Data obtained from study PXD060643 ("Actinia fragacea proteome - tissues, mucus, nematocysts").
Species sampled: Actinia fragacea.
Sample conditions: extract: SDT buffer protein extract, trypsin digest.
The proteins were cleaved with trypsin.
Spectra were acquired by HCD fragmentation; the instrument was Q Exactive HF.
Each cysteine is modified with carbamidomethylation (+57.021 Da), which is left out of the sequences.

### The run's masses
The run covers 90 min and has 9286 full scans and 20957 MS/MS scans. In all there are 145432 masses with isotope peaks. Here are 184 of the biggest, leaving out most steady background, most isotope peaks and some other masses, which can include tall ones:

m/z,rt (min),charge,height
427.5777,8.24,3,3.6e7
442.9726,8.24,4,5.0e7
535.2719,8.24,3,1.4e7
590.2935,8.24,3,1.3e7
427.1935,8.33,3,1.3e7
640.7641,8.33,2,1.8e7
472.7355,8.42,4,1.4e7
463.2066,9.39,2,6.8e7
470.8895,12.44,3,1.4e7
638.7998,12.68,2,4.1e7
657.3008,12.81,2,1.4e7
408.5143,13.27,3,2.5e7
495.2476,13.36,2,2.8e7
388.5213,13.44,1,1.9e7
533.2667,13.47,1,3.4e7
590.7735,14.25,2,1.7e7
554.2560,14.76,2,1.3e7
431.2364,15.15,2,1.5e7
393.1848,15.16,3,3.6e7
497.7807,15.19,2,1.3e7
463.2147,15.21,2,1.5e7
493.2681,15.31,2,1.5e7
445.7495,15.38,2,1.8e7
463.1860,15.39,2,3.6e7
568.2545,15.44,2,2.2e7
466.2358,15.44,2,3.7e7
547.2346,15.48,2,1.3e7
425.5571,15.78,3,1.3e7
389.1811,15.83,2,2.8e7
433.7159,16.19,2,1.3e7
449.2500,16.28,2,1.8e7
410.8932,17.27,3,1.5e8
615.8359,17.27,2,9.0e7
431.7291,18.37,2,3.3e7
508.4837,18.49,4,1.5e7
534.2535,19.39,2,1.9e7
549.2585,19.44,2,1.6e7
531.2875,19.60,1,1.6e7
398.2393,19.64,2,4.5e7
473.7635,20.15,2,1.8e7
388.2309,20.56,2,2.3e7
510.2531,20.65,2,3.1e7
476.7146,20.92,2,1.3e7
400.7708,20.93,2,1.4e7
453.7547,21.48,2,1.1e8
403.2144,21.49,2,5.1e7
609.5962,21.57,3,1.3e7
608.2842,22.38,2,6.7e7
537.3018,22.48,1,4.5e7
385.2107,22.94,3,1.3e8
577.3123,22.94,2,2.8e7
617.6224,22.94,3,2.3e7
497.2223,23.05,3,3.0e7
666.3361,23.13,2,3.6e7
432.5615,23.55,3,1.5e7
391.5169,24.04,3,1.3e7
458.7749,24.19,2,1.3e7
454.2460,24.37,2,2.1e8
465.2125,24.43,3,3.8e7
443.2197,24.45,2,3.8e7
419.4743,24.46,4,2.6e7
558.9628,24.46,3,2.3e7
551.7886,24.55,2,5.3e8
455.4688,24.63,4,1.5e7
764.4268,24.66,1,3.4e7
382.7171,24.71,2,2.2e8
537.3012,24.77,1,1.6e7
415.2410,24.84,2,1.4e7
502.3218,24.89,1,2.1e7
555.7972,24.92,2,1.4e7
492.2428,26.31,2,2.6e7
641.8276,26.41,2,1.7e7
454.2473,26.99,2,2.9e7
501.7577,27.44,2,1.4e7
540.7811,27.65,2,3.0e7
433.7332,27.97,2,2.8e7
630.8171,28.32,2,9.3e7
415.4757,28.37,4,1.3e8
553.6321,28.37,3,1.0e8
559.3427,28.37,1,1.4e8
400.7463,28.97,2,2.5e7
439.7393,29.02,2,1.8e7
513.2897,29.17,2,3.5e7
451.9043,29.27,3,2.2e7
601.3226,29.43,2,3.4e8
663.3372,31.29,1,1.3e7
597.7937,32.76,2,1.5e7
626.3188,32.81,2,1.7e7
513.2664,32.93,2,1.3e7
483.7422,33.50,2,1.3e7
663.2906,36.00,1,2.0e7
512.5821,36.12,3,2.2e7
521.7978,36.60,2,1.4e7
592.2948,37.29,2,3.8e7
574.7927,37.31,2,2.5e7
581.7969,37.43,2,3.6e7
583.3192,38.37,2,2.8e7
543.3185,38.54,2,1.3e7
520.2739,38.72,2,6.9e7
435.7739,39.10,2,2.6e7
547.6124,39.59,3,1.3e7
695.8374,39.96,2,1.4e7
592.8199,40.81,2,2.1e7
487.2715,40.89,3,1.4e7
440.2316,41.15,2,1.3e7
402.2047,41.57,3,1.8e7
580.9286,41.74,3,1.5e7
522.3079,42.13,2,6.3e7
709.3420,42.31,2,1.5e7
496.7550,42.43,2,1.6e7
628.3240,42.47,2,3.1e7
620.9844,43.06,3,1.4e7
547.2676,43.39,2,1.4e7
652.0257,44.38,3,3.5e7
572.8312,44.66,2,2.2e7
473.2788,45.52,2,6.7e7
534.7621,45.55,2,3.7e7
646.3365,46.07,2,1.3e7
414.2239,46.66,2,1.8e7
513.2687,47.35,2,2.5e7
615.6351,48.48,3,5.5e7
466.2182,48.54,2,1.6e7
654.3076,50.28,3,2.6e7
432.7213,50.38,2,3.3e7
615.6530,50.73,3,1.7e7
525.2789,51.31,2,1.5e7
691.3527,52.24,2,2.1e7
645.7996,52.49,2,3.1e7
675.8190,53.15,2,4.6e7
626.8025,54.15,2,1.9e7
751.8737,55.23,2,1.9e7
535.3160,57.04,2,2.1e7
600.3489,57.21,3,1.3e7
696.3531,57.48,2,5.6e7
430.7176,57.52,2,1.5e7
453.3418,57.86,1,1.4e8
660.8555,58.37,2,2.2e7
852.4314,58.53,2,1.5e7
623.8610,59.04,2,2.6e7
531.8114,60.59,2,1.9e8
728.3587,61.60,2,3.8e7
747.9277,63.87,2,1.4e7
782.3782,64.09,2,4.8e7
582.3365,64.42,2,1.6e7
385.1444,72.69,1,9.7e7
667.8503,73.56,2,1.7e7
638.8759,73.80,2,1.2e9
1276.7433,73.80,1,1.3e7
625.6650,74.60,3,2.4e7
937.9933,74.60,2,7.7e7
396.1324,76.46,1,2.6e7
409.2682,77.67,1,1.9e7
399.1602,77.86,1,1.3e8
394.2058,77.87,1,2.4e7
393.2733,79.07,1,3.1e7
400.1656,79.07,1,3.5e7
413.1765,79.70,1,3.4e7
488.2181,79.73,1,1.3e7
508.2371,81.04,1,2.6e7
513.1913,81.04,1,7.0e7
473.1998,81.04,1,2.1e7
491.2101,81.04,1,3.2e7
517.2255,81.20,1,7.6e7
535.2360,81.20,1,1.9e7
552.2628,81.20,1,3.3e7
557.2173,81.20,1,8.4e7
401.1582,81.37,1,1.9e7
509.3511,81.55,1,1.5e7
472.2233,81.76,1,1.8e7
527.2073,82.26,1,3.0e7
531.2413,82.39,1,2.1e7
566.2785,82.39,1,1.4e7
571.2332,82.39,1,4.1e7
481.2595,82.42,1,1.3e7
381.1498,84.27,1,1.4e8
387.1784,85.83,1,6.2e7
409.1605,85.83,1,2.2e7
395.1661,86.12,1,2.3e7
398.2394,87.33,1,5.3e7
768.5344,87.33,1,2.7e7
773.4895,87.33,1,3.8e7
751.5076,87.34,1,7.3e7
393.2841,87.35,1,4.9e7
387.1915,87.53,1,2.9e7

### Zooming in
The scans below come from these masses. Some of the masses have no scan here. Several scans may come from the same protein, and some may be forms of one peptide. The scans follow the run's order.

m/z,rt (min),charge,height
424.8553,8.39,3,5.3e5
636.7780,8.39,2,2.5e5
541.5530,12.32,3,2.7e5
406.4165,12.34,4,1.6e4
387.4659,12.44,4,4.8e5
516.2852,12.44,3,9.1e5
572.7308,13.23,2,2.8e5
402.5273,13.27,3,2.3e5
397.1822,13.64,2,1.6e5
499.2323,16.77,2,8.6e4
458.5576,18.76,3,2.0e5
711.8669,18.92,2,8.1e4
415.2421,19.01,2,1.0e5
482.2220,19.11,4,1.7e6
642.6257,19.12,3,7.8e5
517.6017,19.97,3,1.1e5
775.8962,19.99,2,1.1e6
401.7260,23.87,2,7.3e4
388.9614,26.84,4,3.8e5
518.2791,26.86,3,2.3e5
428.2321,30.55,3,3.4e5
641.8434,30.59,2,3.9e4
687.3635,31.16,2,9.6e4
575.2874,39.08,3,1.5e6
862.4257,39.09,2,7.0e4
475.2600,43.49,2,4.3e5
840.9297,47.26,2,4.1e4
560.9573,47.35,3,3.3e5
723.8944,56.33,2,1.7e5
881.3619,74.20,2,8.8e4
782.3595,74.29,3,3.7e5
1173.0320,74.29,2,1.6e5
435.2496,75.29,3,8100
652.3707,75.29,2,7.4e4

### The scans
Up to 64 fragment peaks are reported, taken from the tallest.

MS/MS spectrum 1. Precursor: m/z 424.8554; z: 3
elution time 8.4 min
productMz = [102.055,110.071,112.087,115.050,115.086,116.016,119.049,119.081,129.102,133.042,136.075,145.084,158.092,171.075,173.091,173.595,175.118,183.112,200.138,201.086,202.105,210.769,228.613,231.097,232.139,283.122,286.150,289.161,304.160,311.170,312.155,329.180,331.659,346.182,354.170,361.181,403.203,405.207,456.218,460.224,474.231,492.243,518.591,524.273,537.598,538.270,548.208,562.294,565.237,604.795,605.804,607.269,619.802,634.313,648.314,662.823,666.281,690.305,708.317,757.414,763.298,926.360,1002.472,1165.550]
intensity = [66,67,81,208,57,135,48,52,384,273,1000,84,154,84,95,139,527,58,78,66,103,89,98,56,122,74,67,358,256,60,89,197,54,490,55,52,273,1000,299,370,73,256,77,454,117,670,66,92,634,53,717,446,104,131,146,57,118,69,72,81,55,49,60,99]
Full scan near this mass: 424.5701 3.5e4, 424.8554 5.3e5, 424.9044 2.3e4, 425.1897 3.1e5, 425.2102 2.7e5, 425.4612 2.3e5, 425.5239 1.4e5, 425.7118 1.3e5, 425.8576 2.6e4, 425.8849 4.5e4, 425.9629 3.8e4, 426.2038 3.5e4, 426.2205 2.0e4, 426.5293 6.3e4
Interpreted peaks: 175.118 = y1 +R | 304.160 = y2 +E | 405.207 = y3 +T | 565.237 = y4 +C | 283.122 = y4(2+) | 666.281 = y5 +T | 200.138 = b2 +KA | 329.180 = b3 +E | 492.243 = b4 +Y | 607.269 = b5 +D | 708.317 = b6 +T | 158.092 = y1-17 | 286.150 = y2-18 | 548.208 = y4-17 | 763.298 = y6-18 | 926.360 = y7-18 | 183.112 = b2-17 | 311.170 = b3-18 | 312.155 = b3-17 | 474.231 = b4-18 | 690.305 = b6-18 | 173.091 = internal AE-28 | 201.086 = internal AE | 231.097 = internal TE | 102.055 = Imm-E | 112.087 = Imm-R-17 | 133.042 = Imm-C(cam) | 136.075 = Imm-Y
Plausible peptides: {"KAEYDTCTER": "confident, 99%"}

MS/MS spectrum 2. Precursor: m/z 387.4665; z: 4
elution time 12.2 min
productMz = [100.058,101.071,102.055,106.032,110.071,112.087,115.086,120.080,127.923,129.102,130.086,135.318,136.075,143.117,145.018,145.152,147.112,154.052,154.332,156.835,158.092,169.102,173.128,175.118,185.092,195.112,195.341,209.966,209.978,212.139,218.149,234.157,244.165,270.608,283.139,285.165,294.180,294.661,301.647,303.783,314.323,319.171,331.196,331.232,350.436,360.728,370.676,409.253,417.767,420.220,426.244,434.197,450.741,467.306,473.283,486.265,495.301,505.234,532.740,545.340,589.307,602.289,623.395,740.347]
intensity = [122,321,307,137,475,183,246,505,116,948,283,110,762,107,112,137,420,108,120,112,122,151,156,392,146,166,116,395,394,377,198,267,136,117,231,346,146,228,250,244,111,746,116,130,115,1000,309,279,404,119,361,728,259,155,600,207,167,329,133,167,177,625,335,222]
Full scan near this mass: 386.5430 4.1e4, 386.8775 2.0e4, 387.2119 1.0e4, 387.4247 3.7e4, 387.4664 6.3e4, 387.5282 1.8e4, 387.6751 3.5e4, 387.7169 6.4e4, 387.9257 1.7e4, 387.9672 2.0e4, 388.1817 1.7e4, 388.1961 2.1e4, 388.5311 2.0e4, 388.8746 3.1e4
Interpreted peaks: 175.118 = y1 +R | 319.171 = y3 +GS | 434.197 = y4 +D | 505.234 = y5 +A | 602.289 = y6 +P | 301.647 = y6(2+) | 285.165 = b2 +RQ | 495.301 = b4 +PI | 623.395 = b5 +K | 360.728 = b6(2+) +P | 409.253 = b7(2+) +P | 473.283 = b8(2+) +Q | 158.092 = y1-17 | 467.306 = a4 | 420.220 = internal PPQP | 101.071 = Imm-Q | 112.087 = Imm-R-17
Plausible peptides: {"RQPIKPPQPADGSR": "confident, 99%"}

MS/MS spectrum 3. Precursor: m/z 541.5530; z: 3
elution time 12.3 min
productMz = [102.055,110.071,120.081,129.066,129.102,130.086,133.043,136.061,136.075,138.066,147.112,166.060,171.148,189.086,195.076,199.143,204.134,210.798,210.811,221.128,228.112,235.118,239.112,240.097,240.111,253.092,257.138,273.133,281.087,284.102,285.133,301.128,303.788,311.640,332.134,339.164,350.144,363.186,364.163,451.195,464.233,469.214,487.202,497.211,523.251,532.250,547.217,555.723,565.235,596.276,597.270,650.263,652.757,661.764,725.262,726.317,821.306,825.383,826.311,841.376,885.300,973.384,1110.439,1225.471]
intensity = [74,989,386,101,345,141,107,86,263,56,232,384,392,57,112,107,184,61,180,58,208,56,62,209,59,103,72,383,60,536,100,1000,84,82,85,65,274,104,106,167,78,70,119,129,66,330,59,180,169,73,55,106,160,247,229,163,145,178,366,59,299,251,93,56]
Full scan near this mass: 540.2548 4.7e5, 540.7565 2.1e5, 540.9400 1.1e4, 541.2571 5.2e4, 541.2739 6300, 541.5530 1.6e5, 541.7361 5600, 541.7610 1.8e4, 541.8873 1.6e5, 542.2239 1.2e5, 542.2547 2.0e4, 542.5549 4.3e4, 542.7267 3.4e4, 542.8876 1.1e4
Interpreted peaks: 147.112 = y1 +K | 204.134 = y2 +G | 364.163 = y3 +C | 451.195 = y4 +S | 565.235 = y5 +N | 725.262 = y6 +C | 826.311 = y7 +T | 973.384 = y8 +F | 487.202 = y8(2+) | 1110.439 = y9 +H | 555.723 = y9(2+) | 1225.471 = y10 +D | 661.764 = y11(2+) +P | 301.128 = b2 +YH | 650.263 = b5 +PDH | 129.102 = y1-18 | 130.086 = y1-17 | 547.217 = y9-17(2+) | 652.757 = y11-18(2+) | 273.133 = a2 | 235.118 = internal HP | 253.092 = internal DH | 257.138 = internal HF-28 | 285.133 = internal HF | 350.144 = internal HPD | 497.211 = internal PDHF | 110.071 = Imm-H | 120.081 = Imm-F | 133.043 = Imm-C(cam) | 136.075 = Imm-Y
Plausible peptides: {"YHPDHFTCNSCGK": "confident, 99%"}

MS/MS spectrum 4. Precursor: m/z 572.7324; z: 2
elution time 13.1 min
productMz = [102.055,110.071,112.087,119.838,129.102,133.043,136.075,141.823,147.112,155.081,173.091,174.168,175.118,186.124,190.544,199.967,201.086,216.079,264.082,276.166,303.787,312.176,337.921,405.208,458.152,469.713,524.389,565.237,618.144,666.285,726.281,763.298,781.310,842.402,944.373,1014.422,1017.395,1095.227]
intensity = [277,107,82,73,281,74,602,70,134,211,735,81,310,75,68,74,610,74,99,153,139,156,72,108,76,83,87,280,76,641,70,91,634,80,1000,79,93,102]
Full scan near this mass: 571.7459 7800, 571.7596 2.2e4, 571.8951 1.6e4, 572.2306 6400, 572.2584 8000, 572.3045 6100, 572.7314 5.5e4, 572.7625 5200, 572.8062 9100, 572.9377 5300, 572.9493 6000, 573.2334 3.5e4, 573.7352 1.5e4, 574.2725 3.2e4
Compared with scan 1, the neutral mass is about 128.09 Da lighter. Shared peaks include that scan's y1, y3, y4 and y5. Moved by the same mass: that scan's b3 to 201.086 (b2 here).
Interpreted peaks: 175.118 = y1 +R | 405.208 = y3 +TE | 565.237 = y4 +C | 666.285 = y5 +T | 781.310 = y6 +D | 944.373 = y7 +Y | 201.086 = b2 +AE | 763.298 = y6-18 | 173.091 = a2 | 102.055 = Imm-E | 112.087 = Imm-R-17 | 133.043 = Imm-C(cam) | 136.075 = Imm-Y
Plausible peptides: {"AEYDTCTER": "confident, 99%"}

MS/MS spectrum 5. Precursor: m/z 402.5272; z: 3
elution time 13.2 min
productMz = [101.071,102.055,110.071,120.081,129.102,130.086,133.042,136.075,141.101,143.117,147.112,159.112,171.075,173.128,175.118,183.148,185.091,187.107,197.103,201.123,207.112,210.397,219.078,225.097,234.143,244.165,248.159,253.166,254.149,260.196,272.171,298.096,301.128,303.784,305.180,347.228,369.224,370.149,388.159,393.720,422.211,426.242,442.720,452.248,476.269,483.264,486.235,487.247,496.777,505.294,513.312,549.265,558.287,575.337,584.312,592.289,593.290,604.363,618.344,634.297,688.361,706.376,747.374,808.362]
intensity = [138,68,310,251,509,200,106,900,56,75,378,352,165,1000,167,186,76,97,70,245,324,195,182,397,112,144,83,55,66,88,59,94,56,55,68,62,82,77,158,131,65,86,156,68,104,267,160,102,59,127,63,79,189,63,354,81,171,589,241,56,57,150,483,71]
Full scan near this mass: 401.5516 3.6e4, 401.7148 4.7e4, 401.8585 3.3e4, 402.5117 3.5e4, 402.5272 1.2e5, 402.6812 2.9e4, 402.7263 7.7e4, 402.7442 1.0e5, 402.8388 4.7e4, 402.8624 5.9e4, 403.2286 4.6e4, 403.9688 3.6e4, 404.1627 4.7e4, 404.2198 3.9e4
Interpreted peaks: 175.118 = y1 +R | 272.171 = y2 +P | 369.224 = y3 +P | 426.242 = y4 +G | 483.264 = y5 +G | 584.312 = y6 +T | 747.374 = y7 +Y | 442.720 = y8(2+) +H | 486.235 = y9(2+) +S | 207.112 = a2 | 370.149 = internal YSH-18 | 388.159 = internal YSH | 110.071 = Imm-H | 136.075 = Imm-Y
Plausible peptides: {"AYSHYTGGPPR": "confident, 99%"}

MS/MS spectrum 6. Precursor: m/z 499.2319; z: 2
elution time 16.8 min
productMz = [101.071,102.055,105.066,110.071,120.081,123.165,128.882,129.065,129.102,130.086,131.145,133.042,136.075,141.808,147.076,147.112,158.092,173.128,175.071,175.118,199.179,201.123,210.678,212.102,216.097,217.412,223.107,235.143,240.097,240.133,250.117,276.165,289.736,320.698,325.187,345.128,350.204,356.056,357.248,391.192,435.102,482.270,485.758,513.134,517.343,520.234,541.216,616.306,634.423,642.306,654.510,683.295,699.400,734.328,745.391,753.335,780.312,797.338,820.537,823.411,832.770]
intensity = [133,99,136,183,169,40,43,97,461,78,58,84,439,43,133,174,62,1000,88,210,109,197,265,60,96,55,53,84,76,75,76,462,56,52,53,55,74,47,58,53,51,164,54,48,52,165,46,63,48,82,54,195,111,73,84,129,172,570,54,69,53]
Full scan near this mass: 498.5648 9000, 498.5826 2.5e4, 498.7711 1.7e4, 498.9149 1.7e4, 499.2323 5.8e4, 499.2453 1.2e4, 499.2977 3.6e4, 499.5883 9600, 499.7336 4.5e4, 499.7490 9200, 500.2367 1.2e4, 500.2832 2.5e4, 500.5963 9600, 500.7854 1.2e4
Interpreted peaks: 175.118 = y1 +R | 276.165 = y2 +T | 391.192 = y3 +D | 520.234 = y4 +E | 683.295 = y5 +Y | 797.338 = y6 +N | 201.123 = b2 +SI | 158.092 = y1-17 | 780.312 = y6-17 | 173.128 = a2 | 102.055 = Imm-E | 136.075 = Imm-Y
Plausible peptides: {"SINYEDTR": "confident, 99%"}

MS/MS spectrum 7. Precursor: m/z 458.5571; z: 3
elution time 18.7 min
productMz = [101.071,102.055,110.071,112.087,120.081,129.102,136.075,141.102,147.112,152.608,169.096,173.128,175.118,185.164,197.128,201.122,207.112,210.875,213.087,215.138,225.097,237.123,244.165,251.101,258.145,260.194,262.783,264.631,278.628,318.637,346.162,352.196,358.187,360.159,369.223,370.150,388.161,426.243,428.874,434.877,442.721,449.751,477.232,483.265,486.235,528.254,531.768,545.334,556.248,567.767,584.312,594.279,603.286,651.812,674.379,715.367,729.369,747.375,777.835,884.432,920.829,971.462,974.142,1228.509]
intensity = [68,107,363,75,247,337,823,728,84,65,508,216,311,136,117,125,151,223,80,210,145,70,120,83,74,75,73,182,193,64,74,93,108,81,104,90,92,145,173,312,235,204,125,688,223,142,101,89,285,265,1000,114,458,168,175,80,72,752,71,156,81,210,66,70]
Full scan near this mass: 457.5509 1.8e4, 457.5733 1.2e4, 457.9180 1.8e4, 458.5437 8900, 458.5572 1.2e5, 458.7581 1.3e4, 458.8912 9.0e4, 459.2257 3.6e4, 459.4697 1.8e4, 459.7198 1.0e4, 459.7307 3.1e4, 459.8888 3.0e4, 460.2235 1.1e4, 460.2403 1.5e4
Relative to scan 5, the neutral mass is about 168.09 Da heavier. Shared peaks include that scan's y1, y3, y4, y5, y6, y7, y8(2+) and y9(2+).
Interpreted peaks: 175.118 = y1 +R | 369.223 = y3 +PP | 426.243 = y4 +G | 483.265 = y5 +G | 584.312 = y6 +T | 747.375 = y7 +Y | 884.432 = y8 +H | 442.721 = y8(2+) | 971.462 = y9 +S | 486.235 = y9(2+) | 567.767 = y10(2+) +Y | 603.286 = y11(2+) +A | 651.812 = y12(2+) +P | 434.877 = y12(3+) | 169.096 = b2 +AP | 352.196 = y3-17 | 729.369 = y7-18 | 477.232 = y9-18(2+) | 594.279 = y11-18(2+) | 141.102 = a2 | 225.097 = internal SH | 251.101 = internal YS | 370.150 = internal YSH-18 | 388.161 = internal YSH | 556.248 = internal PAYSH | 110.071 = Imm-H | 112.087 = Imm-R-17 | 136.075 = Imm-Y
Plausible peptides: {"APAYSHYTGGPPR": "confident, 99%"}

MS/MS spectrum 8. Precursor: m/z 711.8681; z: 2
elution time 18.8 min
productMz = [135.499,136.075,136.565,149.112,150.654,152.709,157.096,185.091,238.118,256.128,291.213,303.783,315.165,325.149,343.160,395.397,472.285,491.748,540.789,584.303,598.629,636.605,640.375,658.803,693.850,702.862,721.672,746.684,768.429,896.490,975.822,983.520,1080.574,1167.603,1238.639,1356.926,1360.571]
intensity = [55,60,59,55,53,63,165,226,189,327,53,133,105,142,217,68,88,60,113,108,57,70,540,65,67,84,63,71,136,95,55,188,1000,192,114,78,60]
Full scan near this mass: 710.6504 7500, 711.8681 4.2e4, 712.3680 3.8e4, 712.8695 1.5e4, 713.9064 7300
Interpreted peaks: 472.285 = y4 | 640.375 = y6 +PA | 768.429 = y7 +Q | 896.490 = y9 +GA | 983.520 = y10 +S | 1080.574 = y11 +P | 540.789 = y11(2+) | 1167.603 = y12 +S | 584.303 = y12(2+) | 1238.639 = y13 +A | 185.091 = b2 +SP | 256.128 = b3 +A | 343.160 = b4 +S | 238.118 = b3-18 | 325.149 = b4-18 | 157.096 = a2 | 315.165 = a4 | 702.862 = precursor-18(2+)
Plausible peptides: {"SPASPSGAQPAPTVR": "confident, 99%"}

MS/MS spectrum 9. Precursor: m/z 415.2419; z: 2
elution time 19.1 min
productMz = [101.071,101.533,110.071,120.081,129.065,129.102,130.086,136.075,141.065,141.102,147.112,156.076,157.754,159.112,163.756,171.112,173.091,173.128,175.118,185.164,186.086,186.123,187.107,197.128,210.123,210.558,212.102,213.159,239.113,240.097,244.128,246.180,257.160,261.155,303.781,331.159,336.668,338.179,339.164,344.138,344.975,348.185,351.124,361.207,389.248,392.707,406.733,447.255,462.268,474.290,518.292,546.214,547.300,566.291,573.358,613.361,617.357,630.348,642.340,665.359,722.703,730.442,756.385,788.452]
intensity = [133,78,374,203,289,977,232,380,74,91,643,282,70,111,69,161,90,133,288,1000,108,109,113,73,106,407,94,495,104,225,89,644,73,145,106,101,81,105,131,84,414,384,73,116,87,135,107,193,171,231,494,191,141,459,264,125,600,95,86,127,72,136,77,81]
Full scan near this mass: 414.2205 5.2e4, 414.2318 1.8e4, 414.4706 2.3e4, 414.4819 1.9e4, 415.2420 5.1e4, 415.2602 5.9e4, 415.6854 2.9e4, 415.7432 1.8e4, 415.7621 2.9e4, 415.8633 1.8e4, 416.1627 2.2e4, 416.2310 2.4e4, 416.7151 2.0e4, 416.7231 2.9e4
Interpreted peaks: 147.112 = y1 +K | 246.180 = y2 +V | 361.207 = y3 +D | 474.290 = y4 +L | 573.358 = y5 +V | 129.102 = y1-18 | 130.086 = y1-17 | 239.113 = b2-18 | 240.097 = b2-17 | 338.179 = b3-18 | 339.164 = b3-17 | 566.291 = b5-18 | 665.359 = b6-18 | 101.071 = a1
Plausible peptides: {"QQVLDVK": "confident, 98%"}

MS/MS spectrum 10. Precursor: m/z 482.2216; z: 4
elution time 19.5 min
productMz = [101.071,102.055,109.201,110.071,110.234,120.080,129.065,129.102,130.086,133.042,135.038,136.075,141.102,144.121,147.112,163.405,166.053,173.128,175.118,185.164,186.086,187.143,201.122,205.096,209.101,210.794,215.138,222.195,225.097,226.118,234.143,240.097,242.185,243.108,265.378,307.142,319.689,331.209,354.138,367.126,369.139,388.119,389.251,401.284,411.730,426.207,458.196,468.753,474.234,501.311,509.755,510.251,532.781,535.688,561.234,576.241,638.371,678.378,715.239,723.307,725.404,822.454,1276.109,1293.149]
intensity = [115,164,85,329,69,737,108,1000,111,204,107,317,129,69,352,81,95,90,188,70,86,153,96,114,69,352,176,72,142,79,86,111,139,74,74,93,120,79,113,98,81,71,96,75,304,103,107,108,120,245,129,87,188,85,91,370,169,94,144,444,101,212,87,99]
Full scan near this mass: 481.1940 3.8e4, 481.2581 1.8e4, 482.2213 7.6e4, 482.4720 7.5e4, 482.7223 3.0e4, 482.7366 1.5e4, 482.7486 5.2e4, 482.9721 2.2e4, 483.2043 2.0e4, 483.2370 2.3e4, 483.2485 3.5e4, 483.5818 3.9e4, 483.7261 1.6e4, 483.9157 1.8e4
Interpreted peaks: 175.118 = y1 +R | 331.209 = y3 +VG | 501.311 = y5 +AV | 638.371 = y6 +H | 319.689 = y6(2+) | 725.404 = y7 +S | 822.454 = y8 +P | 411.730 = y8(2+) | 468.753 = y9(2+) +N | 532.781 = y11(2+) +GA | 225.097 = b2 +SH | 354.138 = b3 +E | 715.239 = b6 +SCN | 243.108 = internal GAN | 102.055 = Imm-E | 110.071 = Imm-H | 120.080 = Imm-F | 133.042 = Imm-C(cam)
Plausible peptides: {"SHESCNFGANPSHAVVGR": "confident, 99%"}

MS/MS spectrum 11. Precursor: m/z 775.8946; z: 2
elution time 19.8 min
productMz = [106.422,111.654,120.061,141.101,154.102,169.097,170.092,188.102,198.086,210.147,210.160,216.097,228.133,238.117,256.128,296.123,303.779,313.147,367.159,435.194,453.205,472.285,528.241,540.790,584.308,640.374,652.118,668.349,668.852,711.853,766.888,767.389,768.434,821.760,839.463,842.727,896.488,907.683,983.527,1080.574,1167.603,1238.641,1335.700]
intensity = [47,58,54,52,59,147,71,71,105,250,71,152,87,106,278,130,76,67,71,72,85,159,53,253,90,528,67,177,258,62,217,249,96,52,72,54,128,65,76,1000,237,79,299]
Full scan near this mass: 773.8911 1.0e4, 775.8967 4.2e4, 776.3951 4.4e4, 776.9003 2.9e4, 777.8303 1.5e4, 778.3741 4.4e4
Against scan 8, this peptide measures about 128.05 Da heavier. Shared peaks include scan 8's y7, y9, y10, y11, y11(2+), y12, y12(2+) and y13. Shifted by that mass: scan 8's b2 to 313.147 (b3 here).
Interpreted peaks: 472.285 = y4 | 640.374 = y6 +PA | 768.434 = y7 +Q | 839.463 = y8 +A | 896.488 = y9 +G | 983.527 = y10 +S | 1080.574 = y11 +P | 540.790 = y11(2+) | 1167.603 = y12 +S | 584.308 = y12(2+) | 1238.641 = y13 +A | 1335.700 = y14 +P | 668.349 = y14(2+) | 216.097 = b2 +QS | 313.147 = b3 +P | 198.086 = b2-18 | 296.123 = b3-17 | 367.159 = b4-17 | 453.205 = b5-18 | 188.102 = a2 | 766.888 = precursor-18(2+) | 767.389 = precursor-17(2+) | 141.101 = internal PA-28 | 169.097 = internal PA | 238.117 = internal SPA-18 | 256.128 = internal SPA | 668.852 = y14(2+) isotope
Plausible peptides: {"QSPASPSGAQPAPTVR": "confident, 99%"}

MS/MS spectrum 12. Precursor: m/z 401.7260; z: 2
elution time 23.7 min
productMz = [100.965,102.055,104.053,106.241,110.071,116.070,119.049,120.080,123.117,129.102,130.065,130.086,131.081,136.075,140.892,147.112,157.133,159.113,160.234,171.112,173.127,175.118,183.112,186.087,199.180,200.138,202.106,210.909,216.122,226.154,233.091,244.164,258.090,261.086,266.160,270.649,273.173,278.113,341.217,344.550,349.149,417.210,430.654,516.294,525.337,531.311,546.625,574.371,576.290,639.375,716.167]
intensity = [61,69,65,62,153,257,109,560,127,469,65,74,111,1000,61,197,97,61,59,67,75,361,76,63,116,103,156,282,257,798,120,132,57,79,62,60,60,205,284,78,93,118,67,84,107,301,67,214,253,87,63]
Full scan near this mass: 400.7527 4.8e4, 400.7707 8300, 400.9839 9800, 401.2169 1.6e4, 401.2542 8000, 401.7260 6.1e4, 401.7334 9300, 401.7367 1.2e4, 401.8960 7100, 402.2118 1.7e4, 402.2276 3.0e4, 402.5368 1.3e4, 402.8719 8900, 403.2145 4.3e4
Interpreted peaks: 116.070 = y1 +P | 244.164 = y2 +K | 341.217 = y3 +P | 525.337 = y5 +AI | 639.375 = y6 +N | 278.113 = b2 +YN | 349.149 = b3 +A | 226.154 = y2-18 | 261.086 = b2-17 | 136.075 = Imm-Y
Plausible peptides: {"YNAIPKP": "confident, 99%"}

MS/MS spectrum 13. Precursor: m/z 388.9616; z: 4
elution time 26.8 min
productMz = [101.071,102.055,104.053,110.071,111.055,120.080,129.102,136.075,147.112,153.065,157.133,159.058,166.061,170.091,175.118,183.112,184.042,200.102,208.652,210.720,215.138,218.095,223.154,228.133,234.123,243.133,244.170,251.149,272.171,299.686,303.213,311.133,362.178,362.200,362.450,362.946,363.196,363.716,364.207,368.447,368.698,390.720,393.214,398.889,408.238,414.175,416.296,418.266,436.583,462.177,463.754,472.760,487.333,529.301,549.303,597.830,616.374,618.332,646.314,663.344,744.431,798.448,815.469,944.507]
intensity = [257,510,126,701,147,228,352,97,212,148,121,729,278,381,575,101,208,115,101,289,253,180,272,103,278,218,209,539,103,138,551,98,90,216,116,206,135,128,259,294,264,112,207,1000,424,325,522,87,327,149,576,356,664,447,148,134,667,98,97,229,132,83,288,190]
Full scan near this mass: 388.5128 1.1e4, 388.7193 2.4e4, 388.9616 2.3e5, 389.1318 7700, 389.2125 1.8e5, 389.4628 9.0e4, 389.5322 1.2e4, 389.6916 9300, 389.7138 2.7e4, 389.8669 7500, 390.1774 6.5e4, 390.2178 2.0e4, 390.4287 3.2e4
Interpreted peaks: 175.118 = y1 +R | 303.213 = y2 +K | 416.296 = y3 +I | 208.652 = y3(2+) | 487.333 = y4 +A | 244.170 = y4(2+) | 616.374 = y5 +E | 744.431 = y6 +Q | 815.469 = y7 +A | 408.238 = y7(2+) | 944.507 = y8 +E | 472.760 = y8(2+) | 529.301 = y9(2+) +I | 597.830 = y10(2+) +H | 398.889 = y10(3+) | 436.583 = y11(3+) +I | 299.686 = y5-18(2+) | 363.716 = y6-18(2+) | 364.207 = y6-17(2+) | 798.448 = y7-17 | 463.754 = y8-18(2+) | 218.095 = a2 | 200.102 = internal AQ | 215.138 = internal IE-28 | 223.154 = internal IH-28 | 243.133 = internal IE | 251.149 = internal IH | 101.071 = Imm-Q | 102.055 = Imm-E | 104.053 = Imm-M | 110.071 = Imm-H
Plausible peptides: {"NMIHIEAQEAIKR": "confident, 99%"}

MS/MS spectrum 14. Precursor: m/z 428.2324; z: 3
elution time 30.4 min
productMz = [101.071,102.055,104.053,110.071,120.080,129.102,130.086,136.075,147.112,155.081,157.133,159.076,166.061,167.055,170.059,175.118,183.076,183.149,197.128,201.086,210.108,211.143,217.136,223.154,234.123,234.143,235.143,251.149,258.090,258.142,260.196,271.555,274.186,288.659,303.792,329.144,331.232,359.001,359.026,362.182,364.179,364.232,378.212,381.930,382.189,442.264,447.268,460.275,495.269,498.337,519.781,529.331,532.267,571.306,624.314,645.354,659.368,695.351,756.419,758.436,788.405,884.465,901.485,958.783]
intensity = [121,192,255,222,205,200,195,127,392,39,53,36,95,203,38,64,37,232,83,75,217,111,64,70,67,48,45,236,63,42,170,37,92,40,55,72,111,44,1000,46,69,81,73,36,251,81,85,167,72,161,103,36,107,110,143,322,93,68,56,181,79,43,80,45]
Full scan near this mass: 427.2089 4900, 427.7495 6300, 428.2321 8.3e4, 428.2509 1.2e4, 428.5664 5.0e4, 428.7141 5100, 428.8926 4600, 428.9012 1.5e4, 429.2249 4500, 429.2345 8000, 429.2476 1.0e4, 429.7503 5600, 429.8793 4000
Interpreted peaks: 147.112 = y1 +K | 260.196 = y2 +I | 331.232 = y3 +A | 460.275 = y4 +E | 659.368 = y6 +AQ | 788.405 = y7 +E | 519.781 = y9(2+) +HI | 382.189 = b3 +MIH | 495.269 = b4 +I | 624.314 = b5 +E | 695.351 = b6 +A | 129.102 = y1-18 | 130.086 = y1-17 | 442.264 = y4-18 | 571.306 = y5-17 | 884.465 = y8-17 | 364.179 = b3-18 | 217.136 = a2 | 329.144 = internal EAQ | 364.232 = internal IHI | 101.071 = Imm-Q | 102.055 = Imm-E | 104.053 = Imm-M | 110.071 = Imm-H
Plausible peptides: {"MIHIEAQEAIK": "confident, 99%"}

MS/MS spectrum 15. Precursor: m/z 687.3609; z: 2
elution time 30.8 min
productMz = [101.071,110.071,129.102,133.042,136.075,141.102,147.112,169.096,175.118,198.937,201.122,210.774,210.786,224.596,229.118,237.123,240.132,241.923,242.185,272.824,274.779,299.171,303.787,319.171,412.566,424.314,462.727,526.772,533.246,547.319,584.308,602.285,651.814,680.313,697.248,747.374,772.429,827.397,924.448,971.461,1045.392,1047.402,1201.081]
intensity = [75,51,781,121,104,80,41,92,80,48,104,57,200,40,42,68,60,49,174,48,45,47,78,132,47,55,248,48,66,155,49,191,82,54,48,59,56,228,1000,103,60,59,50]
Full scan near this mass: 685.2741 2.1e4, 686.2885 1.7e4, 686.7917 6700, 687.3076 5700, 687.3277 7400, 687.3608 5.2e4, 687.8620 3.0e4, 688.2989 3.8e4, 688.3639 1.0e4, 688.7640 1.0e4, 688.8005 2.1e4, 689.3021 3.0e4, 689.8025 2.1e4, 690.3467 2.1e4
Compared with scan 2, the neutral mass is about 173.13 Da lighter. Recurring here: scan 2's y1, y3 and y6.
Interpreted peaks: 175.118 = y1 +R | 319.171 = y3 +GS | 602.285 = y6 +PAD | 827.397 = y8 +PQ | 924.448 = y9 +P | 462.727 = y9(2+) | 526.772 = y10(2+) +K | 547.319 = b5 | 772.429 = b7 +PQ | 141.102 = internal PA-28 | 169.096 = internal PA | 242.185 = internal IK | 101.071 = Imm-Q
Plausible peptides: {"(pyro)-QPIKPPQPADGSR": "confident, 99%"}

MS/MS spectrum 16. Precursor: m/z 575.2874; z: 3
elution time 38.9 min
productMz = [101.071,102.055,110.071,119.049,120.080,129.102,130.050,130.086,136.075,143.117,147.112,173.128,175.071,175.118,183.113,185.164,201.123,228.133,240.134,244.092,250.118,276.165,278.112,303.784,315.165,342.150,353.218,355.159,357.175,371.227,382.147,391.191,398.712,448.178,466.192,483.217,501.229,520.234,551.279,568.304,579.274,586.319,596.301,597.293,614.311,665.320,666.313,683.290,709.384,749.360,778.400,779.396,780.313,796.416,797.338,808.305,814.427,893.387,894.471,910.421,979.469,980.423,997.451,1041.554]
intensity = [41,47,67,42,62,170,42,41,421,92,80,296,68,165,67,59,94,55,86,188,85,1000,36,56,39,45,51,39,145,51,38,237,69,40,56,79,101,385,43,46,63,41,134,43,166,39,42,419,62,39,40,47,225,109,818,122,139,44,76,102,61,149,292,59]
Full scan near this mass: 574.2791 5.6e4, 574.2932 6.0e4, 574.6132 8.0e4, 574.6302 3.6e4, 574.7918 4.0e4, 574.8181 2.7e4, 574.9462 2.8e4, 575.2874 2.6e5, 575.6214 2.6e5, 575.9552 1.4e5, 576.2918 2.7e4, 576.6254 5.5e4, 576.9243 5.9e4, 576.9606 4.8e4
Relative to scan 6, this peptide measures about 726.39 Da heavier. Recurring here: scan 6's y1, y2, y3, y4, y5 and y6.
Interpreted peaks: 175.118 = y1 +R | 276.165 = y2 +T | 391.191 = y3 +D | 520.234 = y4 +E | 683.290 = y5 +Y | 342.150 = y5(2+) | 797.338 = y6 +N | 910.421 = y7 +I | 997.451 = y8 +S | 501.229 = b4 | 614.311 = b5 +I | 814.427 = b7 +LS | 1041.554 = b9 +IN | 780.313 = y6-17 | 893.387 = y7-17 | 980.423 = y8-17 | 240.134 = b2-18 | 355.159 = b3-18 | 483.217 = b4-18 | 596.301 = b5-18 | 709.384 = b6-18 | 796.416 = b7-18 | 398.712 = b7-18(2+) | 102.055 = a1 | 586.319 = a5 | 173.128 = internal LS-28 | 183.113 = internal LS-18 | 201.123 = internal LS | 228.133 = internal IN | 244.092 = internal DQ | 250.118 = internal NY-28 | 278.112 = internal NY | 315.165 = internal SIN | 357.175 = internal DQI | 101.071 = Imm-Q | 136.075 = Imm-Y
Plausible peptides: {"EKDQILSINYEDTR": "confident, 99%"}

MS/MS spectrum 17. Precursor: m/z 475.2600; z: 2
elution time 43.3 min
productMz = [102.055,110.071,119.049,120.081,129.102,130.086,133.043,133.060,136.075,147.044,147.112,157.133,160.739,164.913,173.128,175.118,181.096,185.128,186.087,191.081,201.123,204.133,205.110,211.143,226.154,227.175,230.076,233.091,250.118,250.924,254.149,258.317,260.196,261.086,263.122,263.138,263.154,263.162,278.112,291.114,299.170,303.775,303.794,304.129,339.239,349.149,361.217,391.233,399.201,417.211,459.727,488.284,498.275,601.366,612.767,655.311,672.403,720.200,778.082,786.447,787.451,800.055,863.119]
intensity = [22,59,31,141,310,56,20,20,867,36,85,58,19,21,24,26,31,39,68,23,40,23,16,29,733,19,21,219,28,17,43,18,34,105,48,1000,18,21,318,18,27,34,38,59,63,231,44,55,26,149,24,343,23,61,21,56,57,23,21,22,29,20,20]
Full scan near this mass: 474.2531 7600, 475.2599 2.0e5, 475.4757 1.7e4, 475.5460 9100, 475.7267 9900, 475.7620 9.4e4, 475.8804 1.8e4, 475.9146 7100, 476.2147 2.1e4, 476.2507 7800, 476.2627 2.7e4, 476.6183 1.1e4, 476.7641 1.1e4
Compared with scan 12, this peptide measures about 147.07 Da heavier. Recurring here: that scan's b2 and b3. Shifted by that mass: scan 12's y1 to 263.138 (y2 here), y2 to 391.233 (y3 here), y3 to 488.284 (y4 here), y5 to 672.403 (y6 here), y6 to 786.447 (y7 here).
Interpreted peaks: 263.138 = y2 +PF | 391.233 = y3 +K | 488.284 = y4 +P | 601.366 = y5 +I | 672.403 = y6 +A | 786.447 = y7 +N | 278.112 = b2 +YN | 349.149 = b3 +A | 261.086 = b2-17 | 250.118 = a2 | 157.133 = internal AI-28 | 185.128 = internal AI | 186.087 = internal NA | 211.143 = internal IP | 226.154 = internal PK | 299.170 = internal NAI | 339.239 = internal IPK | 120.081 = Imm-F | 136.075 = Imm-Y
Plausible peptides: {"YNAIPKPF": "confident, 99%"}

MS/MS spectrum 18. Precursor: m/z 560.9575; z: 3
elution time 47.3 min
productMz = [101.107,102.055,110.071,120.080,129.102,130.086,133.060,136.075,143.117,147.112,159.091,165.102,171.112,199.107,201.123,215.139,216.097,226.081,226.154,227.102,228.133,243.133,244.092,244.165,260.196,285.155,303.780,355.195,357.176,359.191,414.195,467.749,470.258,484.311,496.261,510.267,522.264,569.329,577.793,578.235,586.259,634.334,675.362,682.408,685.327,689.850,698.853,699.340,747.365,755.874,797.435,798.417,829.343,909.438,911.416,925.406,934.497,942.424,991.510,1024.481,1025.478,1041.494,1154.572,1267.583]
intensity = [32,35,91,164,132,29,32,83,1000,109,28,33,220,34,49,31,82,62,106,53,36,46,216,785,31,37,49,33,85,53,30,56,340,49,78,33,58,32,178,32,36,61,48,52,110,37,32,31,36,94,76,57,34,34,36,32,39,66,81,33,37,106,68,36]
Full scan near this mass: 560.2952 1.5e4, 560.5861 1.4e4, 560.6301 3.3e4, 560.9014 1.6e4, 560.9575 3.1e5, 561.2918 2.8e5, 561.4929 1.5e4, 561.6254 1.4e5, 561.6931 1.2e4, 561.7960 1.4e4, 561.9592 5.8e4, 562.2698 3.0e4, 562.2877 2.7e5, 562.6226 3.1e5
Interpreted peaks: 147.112 = y1 +K | 244.165 = y2 +P | 470.258 = y4 +PE | 569.329 = y5 +V | 682.408 = y6 +L | 797.435 = y7 +D | 934.497 = y8 +H | 467.749 = y8(2+) | 991.510 = y9 +G | 496.261 = y9(2+) | 1154.572 = y10 +Y | 577.793 = y10(2+) | 634.334 = y11(2+) +L | 698.853 = y12(2+) +E | 755.874 = y13(2+) +N | 171.112 = b2 +GL | 285.155 = b3 +N | 414.195 = b4 +E | 747.365 = b7 +LYG | 129.102 = y1-18 | 130.086 = y1-17 | 226.154 = y2-18 | 355.195 = y3-18 | 689.850 = y12-18(2+) | 143.117 = a2 | 199.107 = internal PE-28 | 215.139 = internal EL-28 | 216.097 = internal NE-28 | 226.081 = internal NE-18 | 227.102 = internal PE | 228.133 = internal LN | 243.133 = internal EL | 244.092 = internal NE | 357.176 = internal LNE | 101.107 = Imm-K | 102.055 = Imm-E | 110.071 = Imm-H | 136.075 = Imm-Y
Plausible peptides: {"GLNELYGHDLVPEPK": "confident, 99%"}

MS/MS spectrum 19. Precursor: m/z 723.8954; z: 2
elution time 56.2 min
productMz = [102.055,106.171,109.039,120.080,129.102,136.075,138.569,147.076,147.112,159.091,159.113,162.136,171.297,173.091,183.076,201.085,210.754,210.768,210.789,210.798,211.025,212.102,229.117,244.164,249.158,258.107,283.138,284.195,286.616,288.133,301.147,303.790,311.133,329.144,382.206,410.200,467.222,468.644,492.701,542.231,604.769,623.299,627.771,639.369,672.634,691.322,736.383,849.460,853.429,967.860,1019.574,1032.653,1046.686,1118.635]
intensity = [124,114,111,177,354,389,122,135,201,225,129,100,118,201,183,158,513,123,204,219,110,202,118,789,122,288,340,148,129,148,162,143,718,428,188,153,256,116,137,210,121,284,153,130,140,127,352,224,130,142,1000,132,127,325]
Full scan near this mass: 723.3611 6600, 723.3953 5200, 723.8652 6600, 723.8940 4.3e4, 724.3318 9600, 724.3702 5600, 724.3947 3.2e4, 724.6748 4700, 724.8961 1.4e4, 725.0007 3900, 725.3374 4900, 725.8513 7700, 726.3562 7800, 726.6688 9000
Interpreted peaks: 147.112 = y1 +K | 244.164 = y2 +P | 623.299 = y5 +YTD | 736.383 = y6 +L | 849.460 = y7 +I | 1019.574 = y9 +GL | 1118.635 = y10 +V | 201.085 = b2 +EA | 258.107 = b3 +G | 329.144 = b4 +A | 129.102 = y1-18 | 183.076 = b2-18 | 311.133 = b4-18 | 410.200 = b5-18 | 467.222 = b6-18 | 102.055 = a1 | 173.091 = a2 | 301.147 = a4 | 284.195 = internal GLI | 136.075 = Imm-Y
Plausible peptides: {"EAGAVGLILYTDPK": "confident, 99%"}

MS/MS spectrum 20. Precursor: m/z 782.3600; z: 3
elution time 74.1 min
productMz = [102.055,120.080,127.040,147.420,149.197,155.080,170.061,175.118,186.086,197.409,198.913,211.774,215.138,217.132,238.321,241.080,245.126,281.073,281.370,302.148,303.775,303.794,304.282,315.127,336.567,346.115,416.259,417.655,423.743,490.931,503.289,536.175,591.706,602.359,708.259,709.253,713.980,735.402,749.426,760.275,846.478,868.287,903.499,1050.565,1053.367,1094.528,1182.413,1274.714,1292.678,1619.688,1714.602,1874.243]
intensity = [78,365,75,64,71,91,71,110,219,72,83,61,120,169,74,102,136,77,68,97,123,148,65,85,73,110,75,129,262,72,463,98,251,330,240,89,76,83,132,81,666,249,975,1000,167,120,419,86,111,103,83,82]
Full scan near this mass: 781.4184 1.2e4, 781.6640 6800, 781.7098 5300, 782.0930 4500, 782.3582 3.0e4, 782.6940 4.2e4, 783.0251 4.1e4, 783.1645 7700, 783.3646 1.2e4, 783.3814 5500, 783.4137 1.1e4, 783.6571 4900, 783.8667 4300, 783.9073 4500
Interpreted peaks: 175.118 = y1 +R | 416.259 = y4 +AIG | 503.289 = y5 +S | 602.359 = y6 +V | 749.426 = y7 +F | 846.478 = y8 +P | 423.743 = y8(2+) | 903.499 = y9 +G | 1050.565 = y10 +F | 708.259 = b6 | 868.287 = b7 +C | 1053.367 = b9 +GQ | 1182.413 = b10 +E | 155.080 = internal GP | 186.086 = internal GQ | 217.132 = internal PF-28 | 245.126 = internal PF | 302.148 = internal FGP | 315.127 = internal GQE | 346.115 = internal CGQ | 536.175 = internal PYCD | 102.055 = Imm-E | 120.080 = Imm-F
Plausible peptides: {"TPYCDACGQEIFGPFVSAIGR": "confident, 99%"}

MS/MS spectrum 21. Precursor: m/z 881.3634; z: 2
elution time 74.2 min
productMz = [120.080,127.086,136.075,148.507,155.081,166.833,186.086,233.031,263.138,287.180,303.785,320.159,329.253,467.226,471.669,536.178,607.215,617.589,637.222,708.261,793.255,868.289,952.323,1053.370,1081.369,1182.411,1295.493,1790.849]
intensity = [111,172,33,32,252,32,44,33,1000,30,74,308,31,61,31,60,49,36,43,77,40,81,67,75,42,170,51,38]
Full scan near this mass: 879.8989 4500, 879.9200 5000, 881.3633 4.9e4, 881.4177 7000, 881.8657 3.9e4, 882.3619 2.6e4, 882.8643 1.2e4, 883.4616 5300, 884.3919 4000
Against scan 20, this peptide measures about 583.35 Da lighter. Shared peaks include scan 20's b6, b7, b9 and b10. Shifted by that mass: that scan's y8 to 263.138 (y2 here), y9 to 320.159 (y3 here), y10 to 467.226 (y4 here).
Interpreted peaks: 263.138 = y2 +PF | 320.159 = y3 +G | 467.226 = y4 +F | 637.222 = b5 | 708.261 = b6 +A | 868.289 = b7 +C | 1053.370 = b9 +GQ | 1182.411 = b10 +E | 1295.493 = b11 +I | 127.086 = internal GP-28 | 155.081 = internal GP | 186.086 = internal GQ | 536.178 = internal PYCD | 607.215 = internal PYCDA | 120.080 = Imm-F | 136.075 = Imm-Y
Plausible peptides: {"TPYCDACGQEIFGPF": "confident, 99%"}

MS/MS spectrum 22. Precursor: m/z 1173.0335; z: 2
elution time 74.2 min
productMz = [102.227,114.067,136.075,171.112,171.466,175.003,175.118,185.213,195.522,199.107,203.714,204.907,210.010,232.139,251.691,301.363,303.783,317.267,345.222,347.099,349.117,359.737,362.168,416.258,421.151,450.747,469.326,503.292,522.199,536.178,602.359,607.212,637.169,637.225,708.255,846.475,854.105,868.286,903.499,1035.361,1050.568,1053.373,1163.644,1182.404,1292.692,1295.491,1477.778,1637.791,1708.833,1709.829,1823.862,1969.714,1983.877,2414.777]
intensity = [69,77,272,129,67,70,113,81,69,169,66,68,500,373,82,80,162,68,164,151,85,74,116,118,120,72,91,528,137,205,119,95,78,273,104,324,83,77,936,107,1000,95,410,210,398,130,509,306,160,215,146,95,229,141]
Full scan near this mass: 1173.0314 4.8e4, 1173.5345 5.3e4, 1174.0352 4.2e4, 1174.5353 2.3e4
The same neutral mass as scan 20, in a different charge state and at about the same time. Shared peaks include scan 20's b10, y1, y4, y5, y6, y8, y9 and y10.
Interpreted peaks: 175.118 = y1 +R | 232.139 = y2 +G | 345.222 = y3 +I | 416.258 = y4 +A | 503.292 = y5 +S | 602.359 = y6 +V | 846.475 = y8 +PF | 903.499 = y9 +G | 1050.568 = y10 +F | 1163.644 = y11 +I | 1292.692 = y12 +E | 1477.778 = y14 +GQ | 1637.791 = y15 +C | 1708.833 = y16 +A | 1823.862 = y17 +D | 1983.877 = y18 +C | 199.107 = b2 +TP | 362.168 = b3 +Y | 522.199 = b4 +C | 637.225 = b5 +D | 708.255 = b6 +A | 868.286 = b7 +C | 1053.373 = b9 +GQ | 1182.404 = b10 +E | 1295.491 = b11 +I | 1035.361 = b9-18 | 171.112 = a2 | 347.099 = internal CDA | 421.151 = internal PYC | 536.178 = internal PYCD | 607.212 = internal PYCDA | 136.075 = Imm-Y | 1709.829 = y16 isotope
Plausible peptides: {"TPYCDACGQEIFGPFVSAIGR": "confident, 99%"}

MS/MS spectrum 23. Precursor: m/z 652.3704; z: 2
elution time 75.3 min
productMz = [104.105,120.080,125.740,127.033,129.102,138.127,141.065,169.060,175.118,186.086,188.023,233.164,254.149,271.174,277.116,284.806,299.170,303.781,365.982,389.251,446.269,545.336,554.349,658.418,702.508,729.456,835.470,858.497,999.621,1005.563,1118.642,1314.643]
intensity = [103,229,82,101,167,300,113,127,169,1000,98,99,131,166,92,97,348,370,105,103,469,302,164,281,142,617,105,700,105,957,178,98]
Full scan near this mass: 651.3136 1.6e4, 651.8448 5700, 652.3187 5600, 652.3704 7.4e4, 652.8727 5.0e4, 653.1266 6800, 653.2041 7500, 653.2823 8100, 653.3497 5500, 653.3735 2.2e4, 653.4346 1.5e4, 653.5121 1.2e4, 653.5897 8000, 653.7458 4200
Interpreted peaks: 175.118 = y1 +R | 389.251 = y3 +TL | 446.269 = y4 +G | 545.336 = y5 +V | 658.418 = y6 +L | 729.456 = y7 +A | 858.497 = y8 +E | 1005.563 = y9 +F | 1118.642 = y10 +I | 186.086 = b2 +AN | 299.170 = b3 +I | 169.060 = b2-17 | 271.174 = a3 | 277.116 = internal FE | 120.080 = Imm-F
Plausible peptides: {"ANIFEALVGTLR": "confident, 99%"}

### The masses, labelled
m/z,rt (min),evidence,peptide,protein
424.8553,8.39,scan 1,KAEYDTCTER,"Cytochrome b-c1 complex subunit 6, mitochondrial-like (A0A6P8HS37)"
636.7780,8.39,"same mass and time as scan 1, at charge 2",KAEYDTCTER,"Cytochrome b-c1 complex subunit 6, mitochondrial-like (A0A6P8HS37)"
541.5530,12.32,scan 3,YHPDHFTCNSCGK,PDZ and LIM domain protein 5-like isoform X2 (A0A6P8J3P7)
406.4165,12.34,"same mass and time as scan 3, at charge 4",YHPDHFTCNSCGK,PDZ and LIM domain protein 5-like isoform X2 (A0A6P8J3P7)
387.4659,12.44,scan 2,RQPIKPPQPADGSR,PDZ and LIM domain protein 5-like isoform X2 (A0A6P8J3P7)
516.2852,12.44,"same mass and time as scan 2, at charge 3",RQPIKPPQPADGSR,PDZ and LIM domain protein 5-like isoform X2 (A0A6P8J3P7)
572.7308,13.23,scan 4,AEYDTCTER,"Cytochrome b-c1 complex subunit 6, mitochondrial-like (A0A6P8HS37)"
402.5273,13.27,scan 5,AYSHYTGGPPR,PDZ and LIM domain protein 5-like isoform X2 (A0A6P8J3P7)
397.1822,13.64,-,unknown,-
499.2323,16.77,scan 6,SINYEDTR,PDZ and LIM domain protein 5-like isoform X2 (A0A6P8J3P7)
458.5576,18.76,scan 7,APAYSHYTGGPPR,PDZ and LIM domain protein 5-like isoform X2 (A0A6P8J3P7)
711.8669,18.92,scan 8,SPASPSGAQPAPTVR,PDZ and LIM domain protein 5-like isoform X2 (A0A6P8J3P7)
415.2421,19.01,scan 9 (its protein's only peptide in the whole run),QQVLDVK,CAP-Gly domain-containing linker protein 1-like (A0A6P8I5A1) (rests on one peptide)
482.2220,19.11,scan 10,SHESCNFGANPSHAVVGR,Melanotransferrin-like (A0A6P8HPN3)
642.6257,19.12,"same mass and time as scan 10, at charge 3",SHESCNFGANPSHAVVGR,Melanotransferrin-like (A0A6P8HPN3)
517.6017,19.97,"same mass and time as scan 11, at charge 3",QSPASPSGAQPAPTVR,PDZ and LIM domain protein 5-like isoform X2 (A0A6P8J3P7)
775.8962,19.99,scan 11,QSPASPSGAQPAPTVR,PDZ and LIM domain protein 5-like isoform X2 (A0A6P8J3P7)
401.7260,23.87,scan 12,YNAIPKP,PDZ and LIM domain protein 5-like isoform X2 (A0A6P8J3P7)
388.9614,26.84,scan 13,NMIHIEAQEAIKR,PDZ and LIM domain protein 5-like isoform X2 (A0A6P8J3P7)
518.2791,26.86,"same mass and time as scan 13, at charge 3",NMIHIEAQEAIKR,PDZ and LIM domain protein 5-like isoform X2 (A0A6P8J3P7)
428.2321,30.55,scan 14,MIHIEAQEAIK,PDZ and LIM domain protein 5-like isoform X2 (A0A6P8J3P7)
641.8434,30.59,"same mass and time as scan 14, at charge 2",MIHIEAQEAIK,PDZ and LIM domain protein 5-like isoform X2 (A0A6P8J3P7)
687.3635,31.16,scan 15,(pyro)-QPIKPPQPADGSR,PDZ and LIM domain protein 5-like isoform X2 (A0A6P8J3P7)
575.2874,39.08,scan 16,EKDQILSINYEDTR,PDZ and LIM domain protein 5-like isoform X2 (A0A6P8J3P7)
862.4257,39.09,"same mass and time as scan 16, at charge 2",EKDQILSINYEDTR,PDZ and LIM domain protein 5-like isoform X2 (A0A6P8J3P7)
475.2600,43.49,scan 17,YNAIPKPF,PDZ and LIM domain protein 5-like isoform X2 (A0A6P8J3P7)
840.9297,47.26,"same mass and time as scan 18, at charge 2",GLNELYGHDLVPEPK,"Cytochrome c oxidase subunit 5A, mitochondrial (A0A6P8GZ86)"
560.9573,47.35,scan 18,GLNELYGHDLVPEPK,"Cytochrome c oxidase subunit 5A, mitochondrial (A0A6P8GZ86)"
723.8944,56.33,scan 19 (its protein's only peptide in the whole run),EAGAVGLILYTDPK,Aminopeptidase NAALADL1 (A0A6P8I5P1) (rests on one peptide)
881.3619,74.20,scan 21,TPYCDACGQEIFGPF,PDZ and LIM domain protein 5-like isoform X2 (A0A6P8J3P7)
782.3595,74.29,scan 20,TPYCDACGQEIFGPFVSAIGR,PDZ and LIM domain protein 5-like isoform X2 (A0A6P8J3P7)
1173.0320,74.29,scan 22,TPYCDACGQEIFGPFVSAIGR,PDZ and LIM domain protein 5-like isoform X2 (A0A6P8J3P7)
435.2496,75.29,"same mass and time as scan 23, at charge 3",ANIFEALVGTLR,Costars family protein v1g158749-like (A0A6P8I5P4)
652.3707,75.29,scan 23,ANIFEALVGTLR,Costars family protein v1g158749-like (A0A6P8I5P4)

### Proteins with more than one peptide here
- Scans 1 and 4: 2 peptides of Cytochrome b-c1 complex subunit 6, mitochondrial-like (LOC116295505, A0A6P8HS37, Actinia tenebrosa). These scans cover residues 67-76 of its 111 residues.
- Scans 2, 3, 5, 6, 7, 8, 11, 12, 13, 14, 15, 16, 17, 20, 21 and 22: 15 peptides of PDZ and LIM domain protein 5-like isoform X2 (LOC116308055, A0A6P8J3P7, Actinia tenebrosa). These scans cover residues 50-76, 113-120, 130-145, 160-172, 396-430 and 491-503 of its 586 residues.